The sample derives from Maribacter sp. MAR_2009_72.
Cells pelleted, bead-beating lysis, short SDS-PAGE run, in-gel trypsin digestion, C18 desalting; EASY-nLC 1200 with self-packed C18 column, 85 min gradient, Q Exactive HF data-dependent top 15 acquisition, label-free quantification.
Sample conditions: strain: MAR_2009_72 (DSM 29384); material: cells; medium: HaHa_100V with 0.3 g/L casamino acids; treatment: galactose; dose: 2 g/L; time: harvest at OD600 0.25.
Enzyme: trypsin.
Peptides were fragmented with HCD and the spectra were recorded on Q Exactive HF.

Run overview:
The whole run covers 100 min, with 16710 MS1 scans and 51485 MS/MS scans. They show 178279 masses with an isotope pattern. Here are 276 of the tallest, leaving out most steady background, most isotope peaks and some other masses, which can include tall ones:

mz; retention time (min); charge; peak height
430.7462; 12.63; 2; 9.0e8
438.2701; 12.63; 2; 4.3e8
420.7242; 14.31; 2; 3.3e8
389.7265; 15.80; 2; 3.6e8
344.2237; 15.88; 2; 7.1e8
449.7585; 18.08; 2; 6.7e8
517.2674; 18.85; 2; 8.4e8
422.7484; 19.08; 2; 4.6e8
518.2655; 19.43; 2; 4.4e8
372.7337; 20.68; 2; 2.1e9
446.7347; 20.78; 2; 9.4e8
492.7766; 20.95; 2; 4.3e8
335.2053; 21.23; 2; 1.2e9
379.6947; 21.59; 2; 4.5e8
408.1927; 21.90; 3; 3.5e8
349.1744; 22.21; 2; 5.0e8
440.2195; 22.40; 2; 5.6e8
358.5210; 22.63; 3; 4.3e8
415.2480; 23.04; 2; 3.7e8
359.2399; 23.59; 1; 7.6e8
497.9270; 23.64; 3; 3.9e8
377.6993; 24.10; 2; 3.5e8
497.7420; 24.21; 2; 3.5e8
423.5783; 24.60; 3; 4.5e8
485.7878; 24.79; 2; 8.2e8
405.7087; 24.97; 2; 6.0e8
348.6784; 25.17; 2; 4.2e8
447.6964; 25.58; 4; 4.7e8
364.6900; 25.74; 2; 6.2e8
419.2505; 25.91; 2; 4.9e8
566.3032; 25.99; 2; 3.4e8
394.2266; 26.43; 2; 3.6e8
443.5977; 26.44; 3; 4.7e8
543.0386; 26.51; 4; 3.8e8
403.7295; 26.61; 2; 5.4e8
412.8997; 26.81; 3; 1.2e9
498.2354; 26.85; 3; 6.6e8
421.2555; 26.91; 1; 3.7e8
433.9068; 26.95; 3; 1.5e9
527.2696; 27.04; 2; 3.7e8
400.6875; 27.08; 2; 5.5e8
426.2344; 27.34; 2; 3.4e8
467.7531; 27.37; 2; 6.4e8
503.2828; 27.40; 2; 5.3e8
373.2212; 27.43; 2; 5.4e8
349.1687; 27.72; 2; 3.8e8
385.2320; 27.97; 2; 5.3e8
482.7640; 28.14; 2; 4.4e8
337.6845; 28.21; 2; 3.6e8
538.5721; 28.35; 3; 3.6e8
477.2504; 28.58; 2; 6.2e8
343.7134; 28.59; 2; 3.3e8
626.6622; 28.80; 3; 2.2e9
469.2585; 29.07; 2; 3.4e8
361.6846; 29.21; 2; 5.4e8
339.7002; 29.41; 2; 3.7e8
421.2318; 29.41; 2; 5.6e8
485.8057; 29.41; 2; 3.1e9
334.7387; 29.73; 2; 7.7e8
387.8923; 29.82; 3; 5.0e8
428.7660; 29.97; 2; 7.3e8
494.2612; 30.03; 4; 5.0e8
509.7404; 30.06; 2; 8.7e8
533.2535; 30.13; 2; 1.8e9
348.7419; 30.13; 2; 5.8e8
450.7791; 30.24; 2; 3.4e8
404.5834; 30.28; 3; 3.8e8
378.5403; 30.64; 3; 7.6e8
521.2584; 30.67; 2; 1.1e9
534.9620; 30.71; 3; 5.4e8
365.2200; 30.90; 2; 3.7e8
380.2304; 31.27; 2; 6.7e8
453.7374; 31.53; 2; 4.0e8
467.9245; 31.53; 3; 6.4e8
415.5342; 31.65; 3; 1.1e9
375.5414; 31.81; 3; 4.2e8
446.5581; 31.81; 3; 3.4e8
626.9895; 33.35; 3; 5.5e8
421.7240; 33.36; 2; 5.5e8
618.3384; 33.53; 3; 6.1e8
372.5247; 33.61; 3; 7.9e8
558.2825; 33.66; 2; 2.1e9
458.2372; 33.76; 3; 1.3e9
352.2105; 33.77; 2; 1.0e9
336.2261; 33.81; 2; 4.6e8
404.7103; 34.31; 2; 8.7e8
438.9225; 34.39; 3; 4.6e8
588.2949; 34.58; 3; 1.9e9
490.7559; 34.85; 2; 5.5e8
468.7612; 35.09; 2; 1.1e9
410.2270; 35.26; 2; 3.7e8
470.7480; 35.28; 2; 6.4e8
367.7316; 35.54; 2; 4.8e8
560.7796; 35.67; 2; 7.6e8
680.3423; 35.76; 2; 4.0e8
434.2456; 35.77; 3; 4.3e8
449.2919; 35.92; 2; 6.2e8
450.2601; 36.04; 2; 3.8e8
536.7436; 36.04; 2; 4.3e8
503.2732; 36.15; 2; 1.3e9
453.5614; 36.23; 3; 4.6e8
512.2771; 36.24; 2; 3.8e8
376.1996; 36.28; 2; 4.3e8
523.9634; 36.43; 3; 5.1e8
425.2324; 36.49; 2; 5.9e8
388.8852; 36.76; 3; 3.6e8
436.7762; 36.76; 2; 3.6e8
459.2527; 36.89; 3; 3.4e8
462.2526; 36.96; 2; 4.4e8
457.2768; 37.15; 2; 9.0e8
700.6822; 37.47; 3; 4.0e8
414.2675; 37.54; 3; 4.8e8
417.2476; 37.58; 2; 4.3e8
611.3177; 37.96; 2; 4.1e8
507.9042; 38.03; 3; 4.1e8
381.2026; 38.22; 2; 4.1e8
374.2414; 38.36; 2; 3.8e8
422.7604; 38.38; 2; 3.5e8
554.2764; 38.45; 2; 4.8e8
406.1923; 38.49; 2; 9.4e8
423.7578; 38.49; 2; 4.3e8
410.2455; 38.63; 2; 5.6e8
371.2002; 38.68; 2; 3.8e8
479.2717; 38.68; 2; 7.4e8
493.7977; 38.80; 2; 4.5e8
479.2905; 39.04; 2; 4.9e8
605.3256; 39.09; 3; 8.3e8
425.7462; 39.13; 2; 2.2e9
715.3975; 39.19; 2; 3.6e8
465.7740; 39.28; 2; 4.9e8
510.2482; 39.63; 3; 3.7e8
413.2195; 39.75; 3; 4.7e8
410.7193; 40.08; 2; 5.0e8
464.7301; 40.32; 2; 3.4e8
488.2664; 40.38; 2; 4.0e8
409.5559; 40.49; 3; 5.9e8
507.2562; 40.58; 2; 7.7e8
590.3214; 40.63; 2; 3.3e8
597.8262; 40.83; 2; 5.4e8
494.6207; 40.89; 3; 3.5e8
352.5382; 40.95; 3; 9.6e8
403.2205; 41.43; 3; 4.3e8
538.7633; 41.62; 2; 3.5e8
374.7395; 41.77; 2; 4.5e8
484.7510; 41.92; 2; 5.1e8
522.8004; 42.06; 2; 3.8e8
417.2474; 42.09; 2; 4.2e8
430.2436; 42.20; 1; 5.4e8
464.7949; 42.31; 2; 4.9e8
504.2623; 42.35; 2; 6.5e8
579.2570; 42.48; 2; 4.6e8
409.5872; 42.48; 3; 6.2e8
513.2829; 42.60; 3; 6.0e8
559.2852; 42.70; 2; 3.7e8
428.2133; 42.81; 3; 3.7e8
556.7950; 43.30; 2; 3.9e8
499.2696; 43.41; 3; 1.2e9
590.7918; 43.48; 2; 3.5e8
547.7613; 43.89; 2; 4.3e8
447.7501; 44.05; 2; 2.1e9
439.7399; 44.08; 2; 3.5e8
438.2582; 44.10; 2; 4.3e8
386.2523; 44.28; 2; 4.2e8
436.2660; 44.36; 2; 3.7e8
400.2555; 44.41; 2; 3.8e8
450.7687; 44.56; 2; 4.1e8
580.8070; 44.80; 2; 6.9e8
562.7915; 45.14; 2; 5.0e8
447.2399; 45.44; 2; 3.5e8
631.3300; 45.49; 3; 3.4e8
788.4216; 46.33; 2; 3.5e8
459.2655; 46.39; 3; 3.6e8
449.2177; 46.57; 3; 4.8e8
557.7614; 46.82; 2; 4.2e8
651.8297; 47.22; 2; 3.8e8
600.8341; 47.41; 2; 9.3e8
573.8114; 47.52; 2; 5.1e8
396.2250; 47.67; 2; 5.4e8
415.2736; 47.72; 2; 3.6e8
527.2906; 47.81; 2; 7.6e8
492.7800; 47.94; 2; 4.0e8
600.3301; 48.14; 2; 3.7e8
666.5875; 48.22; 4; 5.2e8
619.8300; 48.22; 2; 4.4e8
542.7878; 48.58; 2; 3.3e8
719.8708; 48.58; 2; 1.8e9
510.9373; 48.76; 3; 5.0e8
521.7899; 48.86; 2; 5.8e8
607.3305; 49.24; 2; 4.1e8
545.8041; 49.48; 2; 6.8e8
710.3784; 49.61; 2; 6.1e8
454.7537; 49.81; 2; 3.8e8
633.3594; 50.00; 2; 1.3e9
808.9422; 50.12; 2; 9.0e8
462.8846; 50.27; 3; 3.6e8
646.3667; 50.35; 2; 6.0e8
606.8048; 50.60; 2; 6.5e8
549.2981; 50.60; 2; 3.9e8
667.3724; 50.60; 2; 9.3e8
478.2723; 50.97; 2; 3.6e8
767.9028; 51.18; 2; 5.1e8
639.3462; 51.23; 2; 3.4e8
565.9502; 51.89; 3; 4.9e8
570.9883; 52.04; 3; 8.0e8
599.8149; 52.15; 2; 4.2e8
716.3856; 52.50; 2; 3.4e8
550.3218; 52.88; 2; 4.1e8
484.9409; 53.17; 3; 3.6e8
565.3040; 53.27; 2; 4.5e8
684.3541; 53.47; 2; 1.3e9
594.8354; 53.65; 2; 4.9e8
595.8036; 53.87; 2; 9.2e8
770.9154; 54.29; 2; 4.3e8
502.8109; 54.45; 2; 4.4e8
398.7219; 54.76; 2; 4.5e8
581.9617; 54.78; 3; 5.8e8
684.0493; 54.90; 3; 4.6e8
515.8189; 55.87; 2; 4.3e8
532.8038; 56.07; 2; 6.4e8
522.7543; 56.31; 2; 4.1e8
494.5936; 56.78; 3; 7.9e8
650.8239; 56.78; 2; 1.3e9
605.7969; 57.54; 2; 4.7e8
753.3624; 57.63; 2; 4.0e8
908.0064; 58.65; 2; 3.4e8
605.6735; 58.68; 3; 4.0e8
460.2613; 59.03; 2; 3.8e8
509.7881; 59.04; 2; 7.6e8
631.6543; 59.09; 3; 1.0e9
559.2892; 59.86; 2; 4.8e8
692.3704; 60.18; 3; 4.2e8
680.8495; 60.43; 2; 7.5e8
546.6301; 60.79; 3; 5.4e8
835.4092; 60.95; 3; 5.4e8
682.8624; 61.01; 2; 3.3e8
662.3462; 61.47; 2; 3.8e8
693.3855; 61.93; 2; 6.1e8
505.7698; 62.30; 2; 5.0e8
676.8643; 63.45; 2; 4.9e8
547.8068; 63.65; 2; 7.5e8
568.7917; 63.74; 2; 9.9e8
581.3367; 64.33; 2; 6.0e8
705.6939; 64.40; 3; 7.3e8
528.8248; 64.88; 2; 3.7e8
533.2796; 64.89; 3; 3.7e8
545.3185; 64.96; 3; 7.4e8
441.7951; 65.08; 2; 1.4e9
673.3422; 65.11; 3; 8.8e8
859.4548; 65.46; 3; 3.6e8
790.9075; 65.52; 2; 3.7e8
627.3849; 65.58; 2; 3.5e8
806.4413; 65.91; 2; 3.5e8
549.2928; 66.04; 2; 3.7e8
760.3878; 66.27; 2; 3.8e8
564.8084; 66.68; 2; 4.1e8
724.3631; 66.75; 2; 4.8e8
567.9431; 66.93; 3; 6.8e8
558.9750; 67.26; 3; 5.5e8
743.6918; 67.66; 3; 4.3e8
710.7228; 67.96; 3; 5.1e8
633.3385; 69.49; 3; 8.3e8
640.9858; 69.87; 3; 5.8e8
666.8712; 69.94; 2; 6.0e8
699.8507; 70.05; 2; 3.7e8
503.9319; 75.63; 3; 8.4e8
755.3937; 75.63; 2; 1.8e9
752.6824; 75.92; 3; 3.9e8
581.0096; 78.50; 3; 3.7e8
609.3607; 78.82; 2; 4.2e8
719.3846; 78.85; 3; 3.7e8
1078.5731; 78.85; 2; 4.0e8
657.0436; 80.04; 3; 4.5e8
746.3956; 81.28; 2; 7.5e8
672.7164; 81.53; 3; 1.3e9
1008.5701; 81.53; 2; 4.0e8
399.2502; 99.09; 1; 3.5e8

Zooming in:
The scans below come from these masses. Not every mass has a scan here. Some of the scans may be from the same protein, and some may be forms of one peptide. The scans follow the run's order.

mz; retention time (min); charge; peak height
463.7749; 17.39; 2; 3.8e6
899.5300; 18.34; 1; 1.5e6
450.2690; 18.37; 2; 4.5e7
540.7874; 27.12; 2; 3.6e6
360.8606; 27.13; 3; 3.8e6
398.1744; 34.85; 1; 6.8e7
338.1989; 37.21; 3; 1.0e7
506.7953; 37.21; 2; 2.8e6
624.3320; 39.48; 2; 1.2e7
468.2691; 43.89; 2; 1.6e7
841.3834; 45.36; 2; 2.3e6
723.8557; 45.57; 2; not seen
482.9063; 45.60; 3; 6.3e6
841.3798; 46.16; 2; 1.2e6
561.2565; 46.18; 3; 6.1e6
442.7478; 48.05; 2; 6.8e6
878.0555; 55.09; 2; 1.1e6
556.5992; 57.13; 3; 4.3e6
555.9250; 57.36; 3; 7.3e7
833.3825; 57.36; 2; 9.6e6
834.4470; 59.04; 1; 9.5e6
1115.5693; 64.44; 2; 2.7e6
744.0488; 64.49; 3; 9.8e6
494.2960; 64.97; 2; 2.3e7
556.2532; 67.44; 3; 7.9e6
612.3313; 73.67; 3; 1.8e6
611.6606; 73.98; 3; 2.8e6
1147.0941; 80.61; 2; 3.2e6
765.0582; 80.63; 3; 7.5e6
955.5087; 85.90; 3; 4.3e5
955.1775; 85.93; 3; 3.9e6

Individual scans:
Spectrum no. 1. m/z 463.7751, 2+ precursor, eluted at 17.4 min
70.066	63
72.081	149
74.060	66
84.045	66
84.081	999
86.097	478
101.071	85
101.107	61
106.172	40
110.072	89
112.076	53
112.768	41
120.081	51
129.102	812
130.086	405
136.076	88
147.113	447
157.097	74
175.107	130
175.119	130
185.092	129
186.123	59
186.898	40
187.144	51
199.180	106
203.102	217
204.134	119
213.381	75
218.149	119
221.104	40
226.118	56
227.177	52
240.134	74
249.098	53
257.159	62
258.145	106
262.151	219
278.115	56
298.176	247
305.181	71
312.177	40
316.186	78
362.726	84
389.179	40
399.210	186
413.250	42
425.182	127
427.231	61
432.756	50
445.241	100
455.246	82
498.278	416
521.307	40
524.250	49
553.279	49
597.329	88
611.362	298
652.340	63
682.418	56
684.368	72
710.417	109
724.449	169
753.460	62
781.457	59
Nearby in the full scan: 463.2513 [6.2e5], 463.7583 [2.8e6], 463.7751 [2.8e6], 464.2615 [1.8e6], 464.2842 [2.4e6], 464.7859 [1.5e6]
Identified fragments:
175.119	y1
312.177	y2
399.210	y3
498.278	y4
611.362	y5
724.449	y6
362.726	y6²⁺
413.250	y7²⁺
203.102	b2
316.186	b3
185.092	b2-H2O
298.176	b3-H2O
74.060	a1
175.107	a2
72.081	imm V
86.097	imm L/I
110.072	imm H
Candidate: TTLIVSHR (prob. 0.99)
Source protein: ABC transporter ATP-binding protein (V1I91_16760, A0ABU7IYU2, Maribacter cobaltidurans)

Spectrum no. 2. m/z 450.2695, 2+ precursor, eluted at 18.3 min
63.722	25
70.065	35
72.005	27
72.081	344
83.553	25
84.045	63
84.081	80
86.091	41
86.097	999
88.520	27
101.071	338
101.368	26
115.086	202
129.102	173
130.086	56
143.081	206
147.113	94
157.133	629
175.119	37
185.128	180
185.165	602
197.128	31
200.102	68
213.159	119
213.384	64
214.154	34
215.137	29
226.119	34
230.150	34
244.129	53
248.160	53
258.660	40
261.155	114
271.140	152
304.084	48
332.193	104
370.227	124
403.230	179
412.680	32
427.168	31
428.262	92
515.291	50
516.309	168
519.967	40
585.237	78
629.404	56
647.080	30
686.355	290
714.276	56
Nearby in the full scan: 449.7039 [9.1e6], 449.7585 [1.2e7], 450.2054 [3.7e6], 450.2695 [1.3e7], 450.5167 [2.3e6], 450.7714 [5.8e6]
Identified fragments:
147.113	y1
261.155	y2
332.193	y3
403.230	y4
516.309	y5
258.660	y5²⁺
143.081	b2
271.140	b3
129.102	y1-H2O
130.086	y1-NH3
244.129	y2-NH3
115.086	a2
84.045	imm Q-NH3
84.081	imm K-NH3
86.097	imm L/I
101.071	imm Q
Candidate: AAQIIAANK (prob. 0.99)

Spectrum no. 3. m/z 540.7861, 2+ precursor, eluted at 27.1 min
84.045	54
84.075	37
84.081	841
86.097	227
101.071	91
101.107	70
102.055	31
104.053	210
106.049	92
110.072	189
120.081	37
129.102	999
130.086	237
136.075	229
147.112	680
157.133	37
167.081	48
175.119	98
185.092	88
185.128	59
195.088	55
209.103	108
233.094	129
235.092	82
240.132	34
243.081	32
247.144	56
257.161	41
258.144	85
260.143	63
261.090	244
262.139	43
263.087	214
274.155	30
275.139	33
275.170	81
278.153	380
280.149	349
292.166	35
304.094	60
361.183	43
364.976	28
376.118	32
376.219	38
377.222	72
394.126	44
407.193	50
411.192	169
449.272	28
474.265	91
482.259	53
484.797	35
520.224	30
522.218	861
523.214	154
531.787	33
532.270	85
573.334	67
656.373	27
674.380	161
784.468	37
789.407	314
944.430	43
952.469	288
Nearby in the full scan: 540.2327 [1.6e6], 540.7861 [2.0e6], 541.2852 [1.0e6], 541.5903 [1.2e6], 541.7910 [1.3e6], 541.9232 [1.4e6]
Identified fragments:
175.119	y1
361.183	y3
474.265	y4
573.334	y5
674.380	y6
789.407	y7
952.469	y8
292.166	b2
407.193	b3
656.373	y6-H2O
274.155	b2-H2O
275.139	b2-NH3
101.107	a1
531.787	precursor-H2O²⁺
532.270	precursor-NH3²⁺
84.045	imm E-H2O
84.081	imm K-NH3
86.097	imm L/I
102.055	imm E
136.075	imm Y
Candidate: KYDTVLGER (prob. 0.99)
Source protein: ABC transporter ATP-binding protein (V1I91_16760, A0ABU7IYU2, Maribacter cobaltidurans)

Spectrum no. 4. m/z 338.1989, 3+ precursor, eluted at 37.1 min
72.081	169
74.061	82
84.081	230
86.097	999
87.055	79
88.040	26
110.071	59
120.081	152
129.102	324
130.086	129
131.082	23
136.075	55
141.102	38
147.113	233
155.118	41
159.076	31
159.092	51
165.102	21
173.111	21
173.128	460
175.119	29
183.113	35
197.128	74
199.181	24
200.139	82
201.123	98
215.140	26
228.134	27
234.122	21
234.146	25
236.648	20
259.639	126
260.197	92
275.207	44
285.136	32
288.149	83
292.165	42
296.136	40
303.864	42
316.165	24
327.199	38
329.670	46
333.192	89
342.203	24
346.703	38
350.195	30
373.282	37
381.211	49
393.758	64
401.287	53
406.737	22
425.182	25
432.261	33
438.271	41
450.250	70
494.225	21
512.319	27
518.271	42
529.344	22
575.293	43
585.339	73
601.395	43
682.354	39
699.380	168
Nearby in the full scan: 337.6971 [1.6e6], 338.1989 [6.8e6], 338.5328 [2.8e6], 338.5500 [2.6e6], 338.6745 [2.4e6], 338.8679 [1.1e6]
Identified fragments:
147.113	y1
74.061	y1²⁺
275.207	y2
438.271	y3
585.339	y4
699.380	y5
350.195	y5²⁺
406.737	y6²⁺
450.250	y7²⁺
201.123	b2
129.102	y1-H2O
130.086	y1-NH3
682.354	y5-NH3
183.113	b2-H2O
173.128	a2
200.139	internal-LN-CO
228.134	internal-LN
292.165	internal-YK
425.182	internal-NFY
84.081	imm K-NH3
86.097	imm L/I
87.055	imm N
120.081	imm F
136.075	imm Y
Candidate: LSLNFYKK (prob. 0.99)
Source protein: a variant or close relative of ABC transporter ATP-binding protein (V1I91_16760, A0ABU7IYU2, Maribacter cobaltidurans)

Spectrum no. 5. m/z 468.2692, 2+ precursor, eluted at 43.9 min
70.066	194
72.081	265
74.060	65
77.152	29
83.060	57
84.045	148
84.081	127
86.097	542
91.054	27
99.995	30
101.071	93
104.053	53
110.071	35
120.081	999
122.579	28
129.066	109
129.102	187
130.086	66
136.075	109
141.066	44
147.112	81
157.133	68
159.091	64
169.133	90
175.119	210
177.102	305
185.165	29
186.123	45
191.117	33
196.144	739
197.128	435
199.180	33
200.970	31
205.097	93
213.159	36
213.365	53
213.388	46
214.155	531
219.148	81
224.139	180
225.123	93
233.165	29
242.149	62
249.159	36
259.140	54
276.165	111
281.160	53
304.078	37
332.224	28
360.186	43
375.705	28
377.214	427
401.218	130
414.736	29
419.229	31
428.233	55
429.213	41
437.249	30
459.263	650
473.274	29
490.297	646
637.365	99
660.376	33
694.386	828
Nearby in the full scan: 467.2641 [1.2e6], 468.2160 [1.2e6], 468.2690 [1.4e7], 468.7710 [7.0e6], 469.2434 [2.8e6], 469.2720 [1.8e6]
Identified fragments:
175.119	y1
276.165	y2
377.214	y3
490.297	y4
637.365	y5
694.386	y6
242.149	b2
660.376	b6
259.140	y2-NH3
360.186	y3-NH3
473.274	y4-NH3
224.139	b2-H2O
225.123	b2-NH3
281.160	b3-H2O
428.233	b4-H2O
429.213	b4-NH3
101.071	a1
214.155	a2
459.263	precursor-H2O²⁺
177.102	internal-GF-CO
205.097	internal-GF
419.229	internal-GFLT
74.060	imm T
84.045	imm Q-NH3
86.097	imm L/I
120.081	imm F
Candidate: QIGFLTTR (prob. 0.99)

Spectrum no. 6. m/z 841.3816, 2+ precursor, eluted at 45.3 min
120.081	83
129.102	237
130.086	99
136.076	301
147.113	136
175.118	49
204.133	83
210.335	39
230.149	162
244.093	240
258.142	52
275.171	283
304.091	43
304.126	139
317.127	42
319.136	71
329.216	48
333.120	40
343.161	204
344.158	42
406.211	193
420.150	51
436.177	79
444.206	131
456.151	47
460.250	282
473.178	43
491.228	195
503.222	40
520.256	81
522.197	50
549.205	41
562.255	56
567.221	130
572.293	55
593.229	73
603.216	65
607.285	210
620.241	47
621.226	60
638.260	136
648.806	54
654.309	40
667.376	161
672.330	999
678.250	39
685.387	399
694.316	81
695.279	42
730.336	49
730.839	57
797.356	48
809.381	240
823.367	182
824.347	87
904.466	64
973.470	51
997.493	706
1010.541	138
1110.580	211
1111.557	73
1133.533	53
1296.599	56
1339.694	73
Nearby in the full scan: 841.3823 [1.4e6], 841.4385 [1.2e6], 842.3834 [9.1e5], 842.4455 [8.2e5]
Identified fragments:
147.113	y1
129.102	y1-H2O
130.086	y1-NH3
258.142	y2-H2O
797.356	y12-NH3²⁺
304.126	b3-H2O
638.260	b10-H2O²⁺
695.279	b11-NH3²⁺
809.381	precursor-CH4SO²⁺
120.081	imm F
136.076	imm Y
Candidate: ASYYNDFREM(ox)LEK (prob. 0.60); else anything else (prob. 0.40)

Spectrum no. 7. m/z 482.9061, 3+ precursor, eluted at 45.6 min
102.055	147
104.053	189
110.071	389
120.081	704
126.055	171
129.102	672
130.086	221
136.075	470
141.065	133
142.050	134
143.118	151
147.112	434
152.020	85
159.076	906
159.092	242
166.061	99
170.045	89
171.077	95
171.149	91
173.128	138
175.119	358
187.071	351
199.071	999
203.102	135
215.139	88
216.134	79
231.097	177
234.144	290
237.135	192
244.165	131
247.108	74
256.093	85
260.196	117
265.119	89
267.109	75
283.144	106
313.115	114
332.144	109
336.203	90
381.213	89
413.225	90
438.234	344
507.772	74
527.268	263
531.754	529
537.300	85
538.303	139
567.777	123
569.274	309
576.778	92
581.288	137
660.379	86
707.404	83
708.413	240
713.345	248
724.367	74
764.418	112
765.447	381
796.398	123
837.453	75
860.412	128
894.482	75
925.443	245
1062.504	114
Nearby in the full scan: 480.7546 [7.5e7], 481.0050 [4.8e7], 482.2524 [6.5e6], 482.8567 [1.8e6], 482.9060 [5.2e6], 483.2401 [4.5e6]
Identified fragments:
147.112	y1
234.144	y2
381.213	y3
438.234	y4
569.274	y5
796.398	y7
925.443	y8
1062.504	y9
531.754	y9²⁺
581.288	y10²⁺
187.071	b2
129.102	y1-H2O
130.086	y1-NH3
216.134	y2-H2O
159.076	a2
237.135	internal-VH
267.109	internal-HE
336.203	internal-VVH
102.055	imm E
104.053	imm M
110.071	imm H
120.081	imm F
Candidate: DAVVHENIMGFSK (prob. 0.99)
Source protein: ABC transporter ATP-binding protein (V1I91_16760, A0ABU7IYU2, Maribacter cobaltidurans)

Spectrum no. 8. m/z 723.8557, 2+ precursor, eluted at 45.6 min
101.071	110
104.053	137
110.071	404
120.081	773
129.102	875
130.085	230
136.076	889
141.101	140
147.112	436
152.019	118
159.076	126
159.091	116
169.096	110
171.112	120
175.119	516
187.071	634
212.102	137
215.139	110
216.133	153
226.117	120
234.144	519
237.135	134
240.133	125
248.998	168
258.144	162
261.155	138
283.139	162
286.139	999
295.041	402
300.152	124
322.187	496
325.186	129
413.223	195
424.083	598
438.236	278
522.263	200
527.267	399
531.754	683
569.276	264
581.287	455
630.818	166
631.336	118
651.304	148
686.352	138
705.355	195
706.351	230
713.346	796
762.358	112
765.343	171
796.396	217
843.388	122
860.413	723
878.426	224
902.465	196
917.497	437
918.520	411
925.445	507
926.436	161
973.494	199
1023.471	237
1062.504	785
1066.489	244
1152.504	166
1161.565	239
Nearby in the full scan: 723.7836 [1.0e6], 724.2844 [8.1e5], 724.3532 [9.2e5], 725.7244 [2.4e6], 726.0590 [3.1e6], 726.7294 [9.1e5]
The same neutral mass as scan 7, in a different charge state and at about the same time. Shared peaks include that scan's y2, y4, y5, y7, y8, y9, y9²⁺ and y10²⁺.
Identified fragments:
147.112	y1
234.144	y2
438.236	y4
569.276	y5
796.396	y7
925.445	y8
1062.504	y9
531.754	y9²⁺
1161.565	y10
581.287	y10²⁺
630.818	y11²⁺
187.071	b2
286.139	b3
522.263	b5
651.304	b6
765.343	b7
878.426	b8
1066.489	b10
129.102	y1-H2O
130.085	y1-NH3
216.133	y2-H2O
860.413	b8-H2O
159.076	a2
258.144	a3
171.112	internal-AV
237.135	internal-VH
104.053	imm M
110.071	imm H
120.081	imm F
Candidate: DAVVHENIMGFSK (prob. 0.99)
Source protein: ABC transporter ATP-binding protein (V1I91_16760, A0ABU7IYU2, Maribacter cobaltidurans)

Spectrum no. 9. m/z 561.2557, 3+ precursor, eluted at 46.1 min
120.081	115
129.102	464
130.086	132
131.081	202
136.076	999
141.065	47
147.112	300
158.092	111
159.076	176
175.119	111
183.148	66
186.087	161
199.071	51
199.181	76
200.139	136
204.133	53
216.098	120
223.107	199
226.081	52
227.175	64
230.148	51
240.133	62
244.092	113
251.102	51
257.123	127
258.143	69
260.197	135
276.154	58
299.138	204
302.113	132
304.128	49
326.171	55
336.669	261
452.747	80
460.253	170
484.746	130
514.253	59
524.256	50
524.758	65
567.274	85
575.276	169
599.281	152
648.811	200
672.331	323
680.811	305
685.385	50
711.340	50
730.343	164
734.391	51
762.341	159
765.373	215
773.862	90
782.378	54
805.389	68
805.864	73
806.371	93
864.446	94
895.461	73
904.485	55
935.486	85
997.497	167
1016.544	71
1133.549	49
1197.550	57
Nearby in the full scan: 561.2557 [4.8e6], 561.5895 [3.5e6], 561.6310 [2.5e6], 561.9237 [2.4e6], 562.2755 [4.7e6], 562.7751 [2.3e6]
Identified fragments:
147.112	y1
276.154	y2
484.746	y7²⁺
1197.550	y9
599.281	y9²⁺
680.811	y10²⁺
762.341	y11²⁺
805.864	y12²⁺
159.076	b2
129.102	y1-H2O
130.086	y1-NH3
258.143	y2-H2O
904.485	y7-CH4SO
452.747	y7-CH4SO²⁺
1133.549	y9-CH4SO
648.811	y10-CH4SO²⁺
730.343	y11-CH4SO²⁺
773.862	y12-CH4SO²⁺
141.065	b2-H2O
304.128	b3-H2O
131.081	a2
120.081	imm F
136.076	imm Y
806.371	y12²⁺ 13C
Candidate: ASYYNDFREM(ox)LEK (prob. 0.99)

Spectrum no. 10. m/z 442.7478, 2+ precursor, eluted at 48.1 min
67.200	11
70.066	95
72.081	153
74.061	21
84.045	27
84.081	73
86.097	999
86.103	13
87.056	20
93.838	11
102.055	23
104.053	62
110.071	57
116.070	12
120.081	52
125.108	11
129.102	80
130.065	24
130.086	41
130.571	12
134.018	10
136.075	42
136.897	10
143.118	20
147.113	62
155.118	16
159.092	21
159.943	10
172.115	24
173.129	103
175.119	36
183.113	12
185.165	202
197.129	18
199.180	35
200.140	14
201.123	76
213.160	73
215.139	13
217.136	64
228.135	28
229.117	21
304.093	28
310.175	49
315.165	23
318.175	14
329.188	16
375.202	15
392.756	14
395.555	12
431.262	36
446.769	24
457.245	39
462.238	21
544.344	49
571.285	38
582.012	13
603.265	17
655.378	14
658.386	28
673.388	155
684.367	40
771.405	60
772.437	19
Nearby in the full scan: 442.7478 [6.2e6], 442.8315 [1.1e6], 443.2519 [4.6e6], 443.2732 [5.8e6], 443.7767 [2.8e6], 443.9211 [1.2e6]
Against scan 4, the neutral mass is about 128.09 Da lighter. The peaks in common include that scan's b2 and y1. Moved by the same mass: that scan's y3 to 310.175 (y2 here), y4 to 457.245 (y3 here), y5 to 571.285 (y4 here).
Identified fragments:
147.113	y1
310.175	y2
457.245	y3
571.285	y4
684.367	y5
771.405	y6
201.123	b2
129.102	y1-H2O
130.086	y1-NH3
183.113	b2-H2O
173.129	a2
200.140	internal-LN-CO
228.135	internal-LN
315.165	internal-SLN
375.202	internal-LNF
84.081	imm K-NH3
86.097	imm L/I
87.056	imm N
120.081	imm F
136.075	imm Y
Candidate: LSLNFYK (prob. 0.99)
Source protein: ABC transporter ATP-binding protein (V1I91_16760, A0ABU7IYU2, Maribacter cobaltidurans)

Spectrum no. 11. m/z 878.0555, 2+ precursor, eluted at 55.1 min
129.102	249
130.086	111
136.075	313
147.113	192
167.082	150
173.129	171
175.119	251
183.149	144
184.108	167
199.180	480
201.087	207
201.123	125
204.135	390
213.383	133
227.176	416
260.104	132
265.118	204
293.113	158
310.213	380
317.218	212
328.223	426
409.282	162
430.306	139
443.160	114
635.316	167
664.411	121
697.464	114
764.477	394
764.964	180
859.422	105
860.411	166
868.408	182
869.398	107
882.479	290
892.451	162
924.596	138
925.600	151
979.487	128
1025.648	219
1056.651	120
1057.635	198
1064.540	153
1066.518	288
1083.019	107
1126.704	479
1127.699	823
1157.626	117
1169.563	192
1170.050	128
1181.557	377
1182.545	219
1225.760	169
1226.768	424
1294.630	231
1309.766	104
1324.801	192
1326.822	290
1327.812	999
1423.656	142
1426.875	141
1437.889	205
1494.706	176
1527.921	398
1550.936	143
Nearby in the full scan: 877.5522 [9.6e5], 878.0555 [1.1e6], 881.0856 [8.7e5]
Identified fragments: none made
Candidate: unassigned
A peptide near this m/z would explain some peaks: LITVTVTTARPGIIIGK, 2+, precursor 877.05. Ions: y1 147.113, y2 204.135, b2 227.176, y3 317.218, b3 328.223, y4 430.306, y7 697.464, y9 924.596, y10 1025.648, y12 1225.760

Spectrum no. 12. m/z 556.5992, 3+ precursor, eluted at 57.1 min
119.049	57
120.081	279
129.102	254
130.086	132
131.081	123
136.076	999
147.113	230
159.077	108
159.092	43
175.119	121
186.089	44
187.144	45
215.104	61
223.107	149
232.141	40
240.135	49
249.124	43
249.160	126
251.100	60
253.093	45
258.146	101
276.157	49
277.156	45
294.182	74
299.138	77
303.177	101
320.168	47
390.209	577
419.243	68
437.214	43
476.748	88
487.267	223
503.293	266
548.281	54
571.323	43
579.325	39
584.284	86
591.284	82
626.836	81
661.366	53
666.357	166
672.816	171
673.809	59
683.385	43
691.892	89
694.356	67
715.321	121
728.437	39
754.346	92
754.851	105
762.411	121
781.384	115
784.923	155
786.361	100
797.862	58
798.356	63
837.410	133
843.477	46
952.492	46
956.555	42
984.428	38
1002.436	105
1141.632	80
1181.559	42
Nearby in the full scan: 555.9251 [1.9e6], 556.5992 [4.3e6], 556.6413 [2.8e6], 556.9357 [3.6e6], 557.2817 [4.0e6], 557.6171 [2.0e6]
Identified fragments:
147.113	y1
276.157	y2
952.492	y7
476.748	y7²⁺
1181.559	y9
591.284	y9²⁺
672.816	y10²⁺
754.346	y11²⁺
797.862	y12²⁺
159.077	b2
129.102	y1-H2O
130.086	y1-NH3
258.146	y2-H2O
131.081	a2
120.081	imm F
136.076	imm Y
754.851	y11²⁺ 13C
798.356	y12²⁺ 13C
Candidate: ASYYNDFREMLEK as its M+2 isotope (prob. 0.90)

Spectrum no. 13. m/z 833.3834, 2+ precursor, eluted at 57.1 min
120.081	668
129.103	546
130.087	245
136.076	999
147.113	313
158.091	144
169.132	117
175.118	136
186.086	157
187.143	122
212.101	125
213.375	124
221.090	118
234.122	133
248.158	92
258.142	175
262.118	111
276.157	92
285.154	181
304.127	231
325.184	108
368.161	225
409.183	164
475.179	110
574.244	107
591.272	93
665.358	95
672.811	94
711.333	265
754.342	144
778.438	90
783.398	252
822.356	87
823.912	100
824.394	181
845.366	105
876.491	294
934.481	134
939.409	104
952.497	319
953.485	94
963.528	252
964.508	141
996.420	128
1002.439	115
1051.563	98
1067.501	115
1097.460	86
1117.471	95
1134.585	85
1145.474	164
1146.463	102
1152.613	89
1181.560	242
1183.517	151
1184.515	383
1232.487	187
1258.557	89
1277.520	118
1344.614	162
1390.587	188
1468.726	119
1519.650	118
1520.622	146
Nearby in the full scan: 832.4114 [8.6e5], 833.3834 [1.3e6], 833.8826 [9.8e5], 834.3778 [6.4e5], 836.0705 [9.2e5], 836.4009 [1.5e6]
Relative to scan 9, this peptide measures about 15.99 Da lighter. Recurring here: scan 9's y1 and y2. Shifted by that mass, divided by the ion's charge: scan 9's y9 to 1181.560, y9²⁺ to 591.272, y10²⁺ to 672.811, y11²⁺ to 754.342.
Identified fragments:
147.113	y1
276.157	y2
952.497	y7
1067.501	y8
1181.560	y9
591.272	y9²⁺
1344.614	y10
672.811	y10²⁺
754.342	y11²⁺
1146.463	b9
1277.520	b10
1390.587	b11
1519.650	b12
129.103	y1-H2O
130.087	y1-NH3
258.142	y2-H2O
934.481	y7-H2O
304.127	b3-H2O
824.394	precursor-H2O²⁺
120.081	imm F
136.076	imm Y
Candidate: ASYYNDFREMLEK (prob. 0.99)

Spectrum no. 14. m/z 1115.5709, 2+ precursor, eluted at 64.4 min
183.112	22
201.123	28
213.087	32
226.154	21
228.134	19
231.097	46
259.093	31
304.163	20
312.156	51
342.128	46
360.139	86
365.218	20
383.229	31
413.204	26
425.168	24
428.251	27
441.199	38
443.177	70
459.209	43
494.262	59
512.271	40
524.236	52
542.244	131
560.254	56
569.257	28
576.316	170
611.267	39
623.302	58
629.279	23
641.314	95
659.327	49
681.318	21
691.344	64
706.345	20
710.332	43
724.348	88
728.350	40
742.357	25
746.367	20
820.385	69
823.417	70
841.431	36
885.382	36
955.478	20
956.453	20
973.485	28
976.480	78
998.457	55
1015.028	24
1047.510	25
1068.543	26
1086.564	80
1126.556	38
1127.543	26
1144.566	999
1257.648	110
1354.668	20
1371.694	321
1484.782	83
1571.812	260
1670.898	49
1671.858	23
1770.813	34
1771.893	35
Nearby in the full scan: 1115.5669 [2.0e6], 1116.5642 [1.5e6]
Identified fragments:
576.316	y5
691.344	y6
820.385	y7
976.480	y9
1047.510	y10
1144.566	y11
1257.648	y12
1371.694	y13
1484.782	y14
1571.812	y15
1670.898	y16
201.123	b2
459.209	b4
560.254	b5
659.327	b6
746.367	b7
973.485	b9
1086.564	b10
1126.556	y11-H2O
1127.543	y11-NH3
1354.668	y13-NH3
183.112	b2-H2O
312.156	b3-H2O
441.199	b4-H2O
542.244	b5-H2O
641.314	b6-H2O
728.350	b7-H2O
841.431	b8-H2O
955.478	b9-H2O
956.453	b9-NH3
1068.543	b10-H2O
213.087	internal-TE-H2O
228.134	internal-IN
231.097	internal-TE
259.093	internal-EE
342.128	internal-TEE-H2O
360.139	internal-TEE
428.251	internal-SINI
569.257	internal-PAGVED
Candidate: VTEETVSINIPAGVEDGMQLK (prob. 0.99)

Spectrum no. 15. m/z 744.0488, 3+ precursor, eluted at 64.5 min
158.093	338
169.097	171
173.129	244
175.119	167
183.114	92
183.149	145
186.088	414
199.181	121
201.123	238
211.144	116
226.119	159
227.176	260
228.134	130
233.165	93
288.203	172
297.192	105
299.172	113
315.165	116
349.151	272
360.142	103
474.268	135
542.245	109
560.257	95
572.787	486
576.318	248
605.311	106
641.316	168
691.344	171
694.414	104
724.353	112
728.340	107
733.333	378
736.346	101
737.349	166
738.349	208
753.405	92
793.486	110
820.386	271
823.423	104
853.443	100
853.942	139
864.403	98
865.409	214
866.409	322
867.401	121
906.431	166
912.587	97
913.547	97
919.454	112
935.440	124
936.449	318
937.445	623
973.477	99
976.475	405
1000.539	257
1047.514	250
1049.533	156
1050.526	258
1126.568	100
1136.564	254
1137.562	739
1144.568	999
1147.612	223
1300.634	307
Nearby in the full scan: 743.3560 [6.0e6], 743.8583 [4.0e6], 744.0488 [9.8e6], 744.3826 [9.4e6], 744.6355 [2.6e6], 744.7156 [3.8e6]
Same neutral mass as scan 14, in a different charge state and at about the same time. The peaks in common include scan 14's b5, b9, y5, y6, y7, y9, y10 and y11.
Identified fragments:
576.318	y5
691.344	y6
820.386	y7
919.454	y8
976.475	y9
1047.514	y10
1144.568	y11
572.787	y11²⁺
201.123	b2
560.257	b5
973.477	b9
183.114	b2-H2O
542.245	b5-H2O
641.316	b6-H2O
728.340	b7-H2O
173.129	a2
226.119	internal-PAG
228.134	internal-AGV
315.165	internal-SIN
360.142	internal-TEE
Candidate: VTEETVSINIPAGVEDGMQLK (prob. 0.99)

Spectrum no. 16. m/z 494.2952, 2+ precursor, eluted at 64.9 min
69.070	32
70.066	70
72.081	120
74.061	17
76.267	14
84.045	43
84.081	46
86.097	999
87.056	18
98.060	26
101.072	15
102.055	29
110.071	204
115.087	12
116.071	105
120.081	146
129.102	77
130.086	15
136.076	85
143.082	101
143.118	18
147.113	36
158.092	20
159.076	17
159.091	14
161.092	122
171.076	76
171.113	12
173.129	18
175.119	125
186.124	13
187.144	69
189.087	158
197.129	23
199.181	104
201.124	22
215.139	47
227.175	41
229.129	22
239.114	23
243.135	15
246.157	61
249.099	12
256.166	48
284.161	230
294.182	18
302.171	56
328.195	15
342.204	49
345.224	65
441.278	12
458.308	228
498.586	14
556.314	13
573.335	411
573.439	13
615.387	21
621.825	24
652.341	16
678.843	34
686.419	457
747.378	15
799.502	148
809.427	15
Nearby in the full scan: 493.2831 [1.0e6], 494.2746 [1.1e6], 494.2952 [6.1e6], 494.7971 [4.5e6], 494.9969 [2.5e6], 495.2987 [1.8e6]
Identified fragments:
175.119	y1
246.157	y2
345.224	y3
458.308	y4
573.335	y5
686.419	y6
799.502	y7
189.087	b2
302.171	b3
158.092	y1-NH3
229.129	y2-NH3
328.195	y3-NH3
441.278	y4-NH3
556.314	y5-NH3
171.076	b2-H2O
284.161	b3-H2O
161.092	a2
143.118	internal-VA-CO
171.113	internal-VA
187.144	internal-TI-CO
197.129	internal-TI-H2O
199.181	internal-IL-CO
215.139	internal-TI
227.175	internal-IL
342.204	internal-ILD
72.081	imm V
74.061	imm T
86.097	imm L/I
Candidate: STILDLVAR (prob. 0.99)
Source protein: ABC transporter ATP-binding protein (V1I91_16760, A0ABU7IYU2, Maribacter cobaltidurans)

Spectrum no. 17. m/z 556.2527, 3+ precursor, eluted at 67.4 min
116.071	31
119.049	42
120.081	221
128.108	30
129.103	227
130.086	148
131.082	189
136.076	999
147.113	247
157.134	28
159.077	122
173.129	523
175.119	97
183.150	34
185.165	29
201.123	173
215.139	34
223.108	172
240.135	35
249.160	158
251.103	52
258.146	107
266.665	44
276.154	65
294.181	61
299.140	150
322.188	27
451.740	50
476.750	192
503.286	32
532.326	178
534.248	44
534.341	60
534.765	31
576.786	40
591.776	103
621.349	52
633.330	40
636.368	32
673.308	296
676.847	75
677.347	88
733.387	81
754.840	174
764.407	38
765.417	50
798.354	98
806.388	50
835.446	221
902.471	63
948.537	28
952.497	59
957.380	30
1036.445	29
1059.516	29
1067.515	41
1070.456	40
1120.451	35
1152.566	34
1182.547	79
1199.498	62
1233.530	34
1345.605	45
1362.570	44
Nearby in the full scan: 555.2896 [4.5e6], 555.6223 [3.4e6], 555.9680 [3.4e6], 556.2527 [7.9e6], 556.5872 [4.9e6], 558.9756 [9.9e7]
Against scan 13, this peptide measures about 0.98 Da heavier. The peaks in common include scan 13's y1, y2, y7 and y8. Shifted by that mass, divided by the ion's charge: scan 13's y9 to 1182.547, y9²⁺ to 591.776, y10 to 1345.605, y10²⁺ to 673.308, y11²⁺ to 754.840.
Identified fragments:
147.113	y1
276.154	y2
952.497	y7
476.750	y7²⁺
1067.515	y8
1182.547	y9
591.776	y9²⁺
1345.605	y10
673.308	y10²⁺
754.840	y11²⁺
798.354	y12²⁺
159.077	b2
129.103	y1-H2O
130.086	y1-NH3
258.146	y2-H2O
131.082	a2
223.108	internal-SY-CO
251.103	internal-SY
120.081	imm F
136.076	imm Y
Candidate: ASYYN(deam)DFREMLEK (prob. 0.99)

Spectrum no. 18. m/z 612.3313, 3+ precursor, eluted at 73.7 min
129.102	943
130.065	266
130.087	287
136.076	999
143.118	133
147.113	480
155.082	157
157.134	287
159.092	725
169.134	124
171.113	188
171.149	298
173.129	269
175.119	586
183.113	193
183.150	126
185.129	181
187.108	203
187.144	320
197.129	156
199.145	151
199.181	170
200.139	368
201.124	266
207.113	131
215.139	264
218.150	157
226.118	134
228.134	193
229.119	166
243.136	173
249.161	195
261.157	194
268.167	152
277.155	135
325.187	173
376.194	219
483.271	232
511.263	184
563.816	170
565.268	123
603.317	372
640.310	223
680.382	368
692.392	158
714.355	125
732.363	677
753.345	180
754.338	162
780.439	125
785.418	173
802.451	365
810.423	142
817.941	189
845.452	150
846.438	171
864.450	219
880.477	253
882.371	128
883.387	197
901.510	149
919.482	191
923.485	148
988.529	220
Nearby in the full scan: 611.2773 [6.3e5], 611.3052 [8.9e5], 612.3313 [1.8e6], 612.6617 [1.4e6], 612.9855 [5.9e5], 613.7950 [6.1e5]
Identified fragments:
175.119	y1
376.194	y3
603.317	y5
732.363	y6
845.452	y7
802.451	b7
988.529	b8
714.355	y6-H2O
785.418	b7-NH3
159.092	imm W
Candidate: KGEIIFNWIENISNR as its M+2 isotope (prob. 0.90)

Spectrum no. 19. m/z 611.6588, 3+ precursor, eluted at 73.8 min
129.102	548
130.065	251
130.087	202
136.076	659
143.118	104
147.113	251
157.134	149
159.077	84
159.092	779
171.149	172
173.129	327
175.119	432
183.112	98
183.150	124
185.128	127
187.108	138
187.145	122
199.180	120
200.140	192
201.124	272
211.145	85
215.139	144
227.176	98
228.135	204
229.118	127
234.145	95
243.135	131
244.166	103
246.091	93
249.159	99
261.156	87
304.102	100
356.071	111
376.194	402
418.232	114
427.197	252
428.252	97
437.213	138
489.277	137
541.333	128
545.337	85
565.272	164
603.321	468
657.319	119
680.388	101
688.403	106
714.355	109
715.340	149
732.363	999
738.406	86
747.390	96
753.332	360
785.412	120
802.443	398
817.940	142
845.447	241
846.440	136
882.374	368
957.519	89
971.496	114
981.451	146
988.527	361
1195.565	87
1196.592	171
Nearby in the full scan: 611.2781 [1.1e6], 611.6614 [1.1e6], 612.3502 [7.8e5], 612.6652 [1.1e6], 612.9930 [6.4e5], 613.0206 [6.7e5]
Identified fragments:
175.119	y1
376.194	y3
489.277	y4
603.321	y5
732.363	y6
845.447	y7
428.252	b4
541.333	b5
688.403	b6
802.443	b7
988.527	b8
714.355	y6-H2O
715.340	y6-NH3
785.412	b7-NH3
971.496	b8-NH3
159.092	imm W
Candidate: KGEIIFNWIENISNR (prob. 0.99)

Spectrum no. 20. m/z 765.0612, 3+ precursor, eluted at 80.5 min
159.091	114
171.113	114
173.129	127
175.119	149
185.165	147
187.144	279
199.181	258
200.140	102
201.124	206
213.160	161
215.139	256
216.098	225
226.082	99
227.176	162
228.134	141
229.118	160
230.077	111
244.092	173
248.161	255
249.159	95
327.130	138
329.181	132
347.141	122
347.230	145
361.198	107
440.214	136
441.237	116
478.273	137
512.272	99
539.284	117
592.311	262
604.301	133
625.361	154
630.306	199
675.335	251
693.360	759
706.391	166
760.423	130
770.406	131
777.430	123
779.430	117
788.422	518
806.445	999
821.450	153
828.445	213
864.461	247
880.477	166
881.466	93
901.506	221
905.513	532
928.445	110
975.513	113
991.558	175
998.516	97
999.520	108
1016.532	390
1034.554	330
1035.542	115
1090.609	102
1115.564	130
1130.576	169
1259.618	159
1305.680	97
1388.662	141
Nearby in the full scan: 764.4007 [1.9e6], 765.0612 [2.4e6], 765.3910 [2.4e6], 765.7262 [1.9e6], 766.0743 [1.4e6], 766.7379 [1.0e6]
Identified fragments:
248.161	y2
347.230	y3
478.273	y4
592.311	y5
693.360	y6
806.445	y7
905.513	y8
1034.554	y9
604.301	b5
675.335	b6
788.422	b7
901.506	b8
1016.532	b9
1130.576	b10
1259.618	b11
1388.662	b12
770.406	b7-H2O
998.516	b9-H2O
760.423	a7
173.129	internal-VT-CO
185.165	internal-VL-CO
187.144	internal-TI-CO
199.181	internal-LL-CO
201.124	internal-VT
213.160	internal-VL
215.139	internal-TI
216.098	internal-TN
226.082	internal-NE-H2O
227.176	internal-LL
229.118	internal-LD
230.077	internal-DN
244.092	internal-NE
329.181	internal-LTN
347.141	internal-TNM
441.237	internal-PTIE
512.272	internal-PTIEA
625.361	internal-PTIEAL
999.520	b9-H2O 13C
Candidate: YPTIEALLDNEEVLTNMVTK (prob. 0.95)

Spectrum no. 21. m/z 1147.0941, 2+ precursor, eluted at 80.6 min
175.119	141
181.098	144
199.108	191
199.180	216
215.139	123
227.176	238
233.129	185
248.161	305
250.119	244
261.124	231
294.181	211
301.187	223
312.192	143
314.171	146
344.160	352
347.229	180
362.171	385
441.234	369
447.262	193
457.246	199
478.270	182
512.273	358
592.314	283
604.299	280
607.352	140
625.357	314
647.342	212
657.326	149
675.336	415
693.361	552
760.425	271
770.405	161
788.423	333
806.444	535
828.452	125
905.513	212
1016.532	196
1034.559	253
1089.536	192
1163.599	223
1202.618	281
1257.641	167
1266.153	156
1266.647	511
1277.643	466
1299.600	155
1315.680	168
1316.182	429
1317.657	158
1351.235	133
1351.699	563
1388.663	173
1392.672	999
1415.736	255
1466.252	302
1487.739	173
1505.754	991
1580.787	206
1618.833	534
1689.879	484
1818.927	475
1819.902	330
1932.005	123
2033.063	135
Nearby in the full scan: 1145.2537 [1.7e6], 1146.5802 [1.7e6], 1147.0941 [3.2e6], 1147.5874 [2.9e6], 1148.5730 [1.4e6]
Same neutral mass as scan 20, in a different charge state and at about the same time. Shared peaks include that scan's y2, y3, y4, y5, y6, y7, y8 and y9.
Identified fragments:
248.161	y2
347.229	y3
478.270	y4
592.314	y5
693.361	y6
806.444	y7
905.513	y8
1034.559	y9
1163.599	y10
1277.643	y11
1392.672	y12
1505.754	y13
1618.833	y14
1689.879	y15
1818.927	y16
1932.005	y17
2033.063	y18
261.124	b2
362.171	b3
604.299	b5
675.336	b6
788.423	b7
1016.532	b9
1388.663	b12
1487.739	b13
344.160	b3-H2O
457.246	b4-H2O
657.326	b6-H2O
770.405	b7-H2O
233.129	a2
647.342	a6
760.425	a7
181.098	internal-PT-H2O
199.108	internal-PT
199.180	internal-LL-CO
215.139	internal-TI
227.176	internal-LL
294.181	internal-PTI-H2O
312.192	internal-PTI
314.171	internal-IEA
441.234	internal-PTIE
512.273	internal-PTIEA
625.357	internal-PTIEAL
Candidate: YPTIEALLDNEEVLTNMVTK (prob. 0.90)

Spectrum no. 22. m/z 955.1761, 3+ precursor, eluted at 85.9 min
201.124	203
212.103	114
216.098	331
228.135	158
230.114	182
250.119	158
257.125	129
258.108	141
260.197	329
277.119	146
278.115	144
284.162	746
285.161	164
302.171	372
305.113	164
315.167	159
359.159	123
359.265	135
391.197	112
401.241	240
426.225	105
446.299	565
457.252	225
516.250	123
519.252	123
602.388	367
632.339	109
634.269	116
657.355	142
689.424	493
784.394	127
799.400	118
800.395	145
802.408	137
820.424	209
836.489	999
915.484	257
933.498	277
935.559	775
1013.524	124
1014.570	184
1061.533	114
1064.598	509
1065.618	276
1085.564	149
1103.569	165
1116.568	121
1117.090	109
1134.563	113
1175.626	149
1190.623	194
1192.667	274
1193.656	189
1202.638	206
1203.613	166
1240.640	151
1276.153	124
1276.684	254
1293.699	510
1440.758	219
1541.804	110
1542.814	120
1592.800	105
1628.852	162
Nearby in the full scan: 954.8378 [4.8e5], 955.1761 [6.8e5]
Identified fragments:
260.197	y2
359.265	y3
446.299	y4
602.388	y6
689.424	y7
836.489	y8
935.559	y9
1064.598	y10
1192.667	y11
1293.699	y12
1440.758	y13
1541.804	y14
1628.852	y15
1103.569	y20²⁺
302.171	b3
401.241	b4
657.355	b6
820.424	b7
933.498	b8
1175.626	y11-NH3
1276.684	y12-NH3
1013.524	y19-NH3²⁺
284.162	b3-H2O
802.408	b7-H2O
915.484	b8-H2O
201.124	internal-LS
212.103	internal-TQ-H2O
228.135	internal-VQ
230.114	internal-TQ
257.125	internal-QQ
258.108	internal-QE
359.159	internal-TQE
391.197	internal-VFSG
1542.814	y14 13C
Candidate: STIVQQYLSTLSTFTQEVFSGVSVIK as its M+1 isotope (prob. 0.90)

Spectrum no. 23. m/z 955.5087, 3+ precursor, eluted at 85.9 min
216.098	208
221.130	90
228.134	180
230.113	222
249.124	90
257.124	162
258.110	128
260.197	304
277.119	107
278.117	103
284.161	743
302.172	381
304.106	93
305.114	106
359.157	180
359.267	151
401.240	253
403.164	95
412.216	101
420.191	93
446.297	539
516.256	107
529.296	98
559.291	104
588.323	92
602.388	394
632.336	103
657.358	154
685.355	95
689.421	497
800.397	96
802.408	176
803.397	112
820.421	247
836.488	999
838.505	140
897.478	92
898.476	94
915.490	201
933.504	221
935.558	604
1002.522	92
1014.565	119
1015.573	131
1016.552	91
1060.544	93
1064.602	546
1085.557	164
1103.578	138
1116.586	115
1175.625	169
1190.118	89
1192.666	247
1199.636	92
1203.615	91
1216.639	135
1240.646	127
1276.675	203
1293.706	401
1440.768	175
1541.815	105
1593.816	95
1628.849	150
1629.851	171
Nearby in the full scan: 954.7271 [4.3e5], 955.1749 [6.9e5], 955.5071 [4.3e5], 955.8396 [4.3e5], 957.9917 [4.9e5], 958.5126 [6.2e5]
Identified fragments:
260.197	y2
359.267	y3
446.297	y4
602.388	y6
689.421	y7
836.488	y8
935.558	y9
1064.602	y10
1192.666	y11
1293.706	y12
1440.768	y13
1541.815	y14
1628.849	y15
1103.578	y20²⁺
302.172	b3
401.240	b4
529.296	b5
1175.625	y11-NH3
588.323	y11-NH3²⁺
1276.675	y12-NH3
284.161	b3-H2O
803.397	b7-H2O
221.130	internal-TF-CO
228.134	internal-VQ
230.113	internal-TQ
249.124	internal-TF
258.110	internal-QE
359.157	internal-TQE
1629.851	y15 13C
Candidate: STIVQEYLSTLSTFTQEVFSGVSVIK as its M+1 isotope (prob. 0.99)
Source protein: ABC transporter ATP-binding protein (V1I91_16760, A0ABU7IYU2, Maribacter cobaltidurans)

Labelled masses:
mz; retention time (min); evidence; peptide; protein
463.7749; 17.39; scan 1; TTLIVSHR; ABC transporter ATP-binding protein (A0ABU7IYU2)
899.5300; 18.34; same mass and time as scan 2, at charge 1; AAQIIAANK; -
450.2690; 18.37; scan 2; AAQIIAANK; -
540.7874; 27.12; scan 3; KYDTVLGER; ABC transporter ATP-binding protein (A0ABU7IYU2)
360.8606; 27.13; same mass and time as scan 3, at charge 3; KYDTVLGER; ABC transporter ATP-binding protein (A0ABU7IYU2)
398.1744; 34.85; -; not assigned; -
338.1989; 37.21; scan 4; LSLNFYKK; a variant or close relative of ABC transporter ATP-binding protein (A0ABU7IYU2)
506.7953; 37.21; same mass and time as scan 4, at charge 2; LSLNFYKK; a variant or close relative of ABC transporter ATP-binding protein (A0ABU7IYU2)
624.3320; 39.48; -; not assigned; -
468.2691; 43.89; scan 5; QIGFLTTR; -
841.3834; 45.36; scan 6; ASYYNDFREM(ox)LEK (uncertain); -
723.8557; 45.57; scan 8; DAVVHENIMGFSK; ABC transporter ATP-binding protein (A0ABU7IYU2)
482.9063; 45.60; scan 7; DAVVHENIMGFSK; ABC transporter ATP-binding protein (A0ABU7IYU2)
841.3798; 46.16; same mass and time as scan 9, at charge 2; ASYYNDFREM(ox)LEK; -
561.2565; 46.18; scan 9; ASYYNDFREM(ox)LEK; -
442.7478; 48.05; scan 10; LSLNFYK; ABC transporter ATP-binding protein (A0ABU7IYU2)
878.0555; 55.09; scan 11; not assigned; -
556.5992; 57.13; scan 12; ASYYNDFREMLEK as its M+2 isotope; -
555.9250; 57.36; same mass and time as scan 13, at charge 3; ASYYNDFREMLEK; -
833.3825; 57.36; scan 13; ASYYNDFREMLEK; -
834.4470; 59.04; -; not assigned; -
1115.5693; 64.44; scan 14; VTEETVSINIPAGVEDGMQLK; -
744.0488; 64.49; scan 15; VTEETVSINIPAGVEDGMQLK; -
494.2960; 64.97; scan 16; STILDLVAR; ABC transporter ATP-binding protein (A0ABU7IYU2)
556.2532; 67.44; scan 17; ASYYN(deam)DFREMLEK; -
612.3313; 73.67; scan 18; KGEIIFNWIENISNR as its M+2 isotope; -
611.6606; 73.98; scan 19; KGEIIFNWIENISNR; -
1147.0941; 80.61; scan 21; YPTIEALLDNEEVLTNMVTK; -
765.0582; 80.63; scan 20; YPTIEALLDNEEVLTNMVTK; -
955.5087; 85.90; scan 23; STIVQEYLSTLSTFTQEVFSGVSVIK as its M+1 isotope; ABC transporter ATP-binding protein (A0ABU7IYU2)
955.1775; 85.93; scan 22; STIVQQYLSTLSTFTQEVFSGVSVIK as its M+1 isotope; -

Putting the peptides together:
- Scans 1, 3, 4, 7, 8, 10, 16 and 23: 7 peptides of ABC transporter ATP-binding protein (V1I91_16760, A0ABU7IYU2, Maribacter cobaltidurans) or of its close relatives.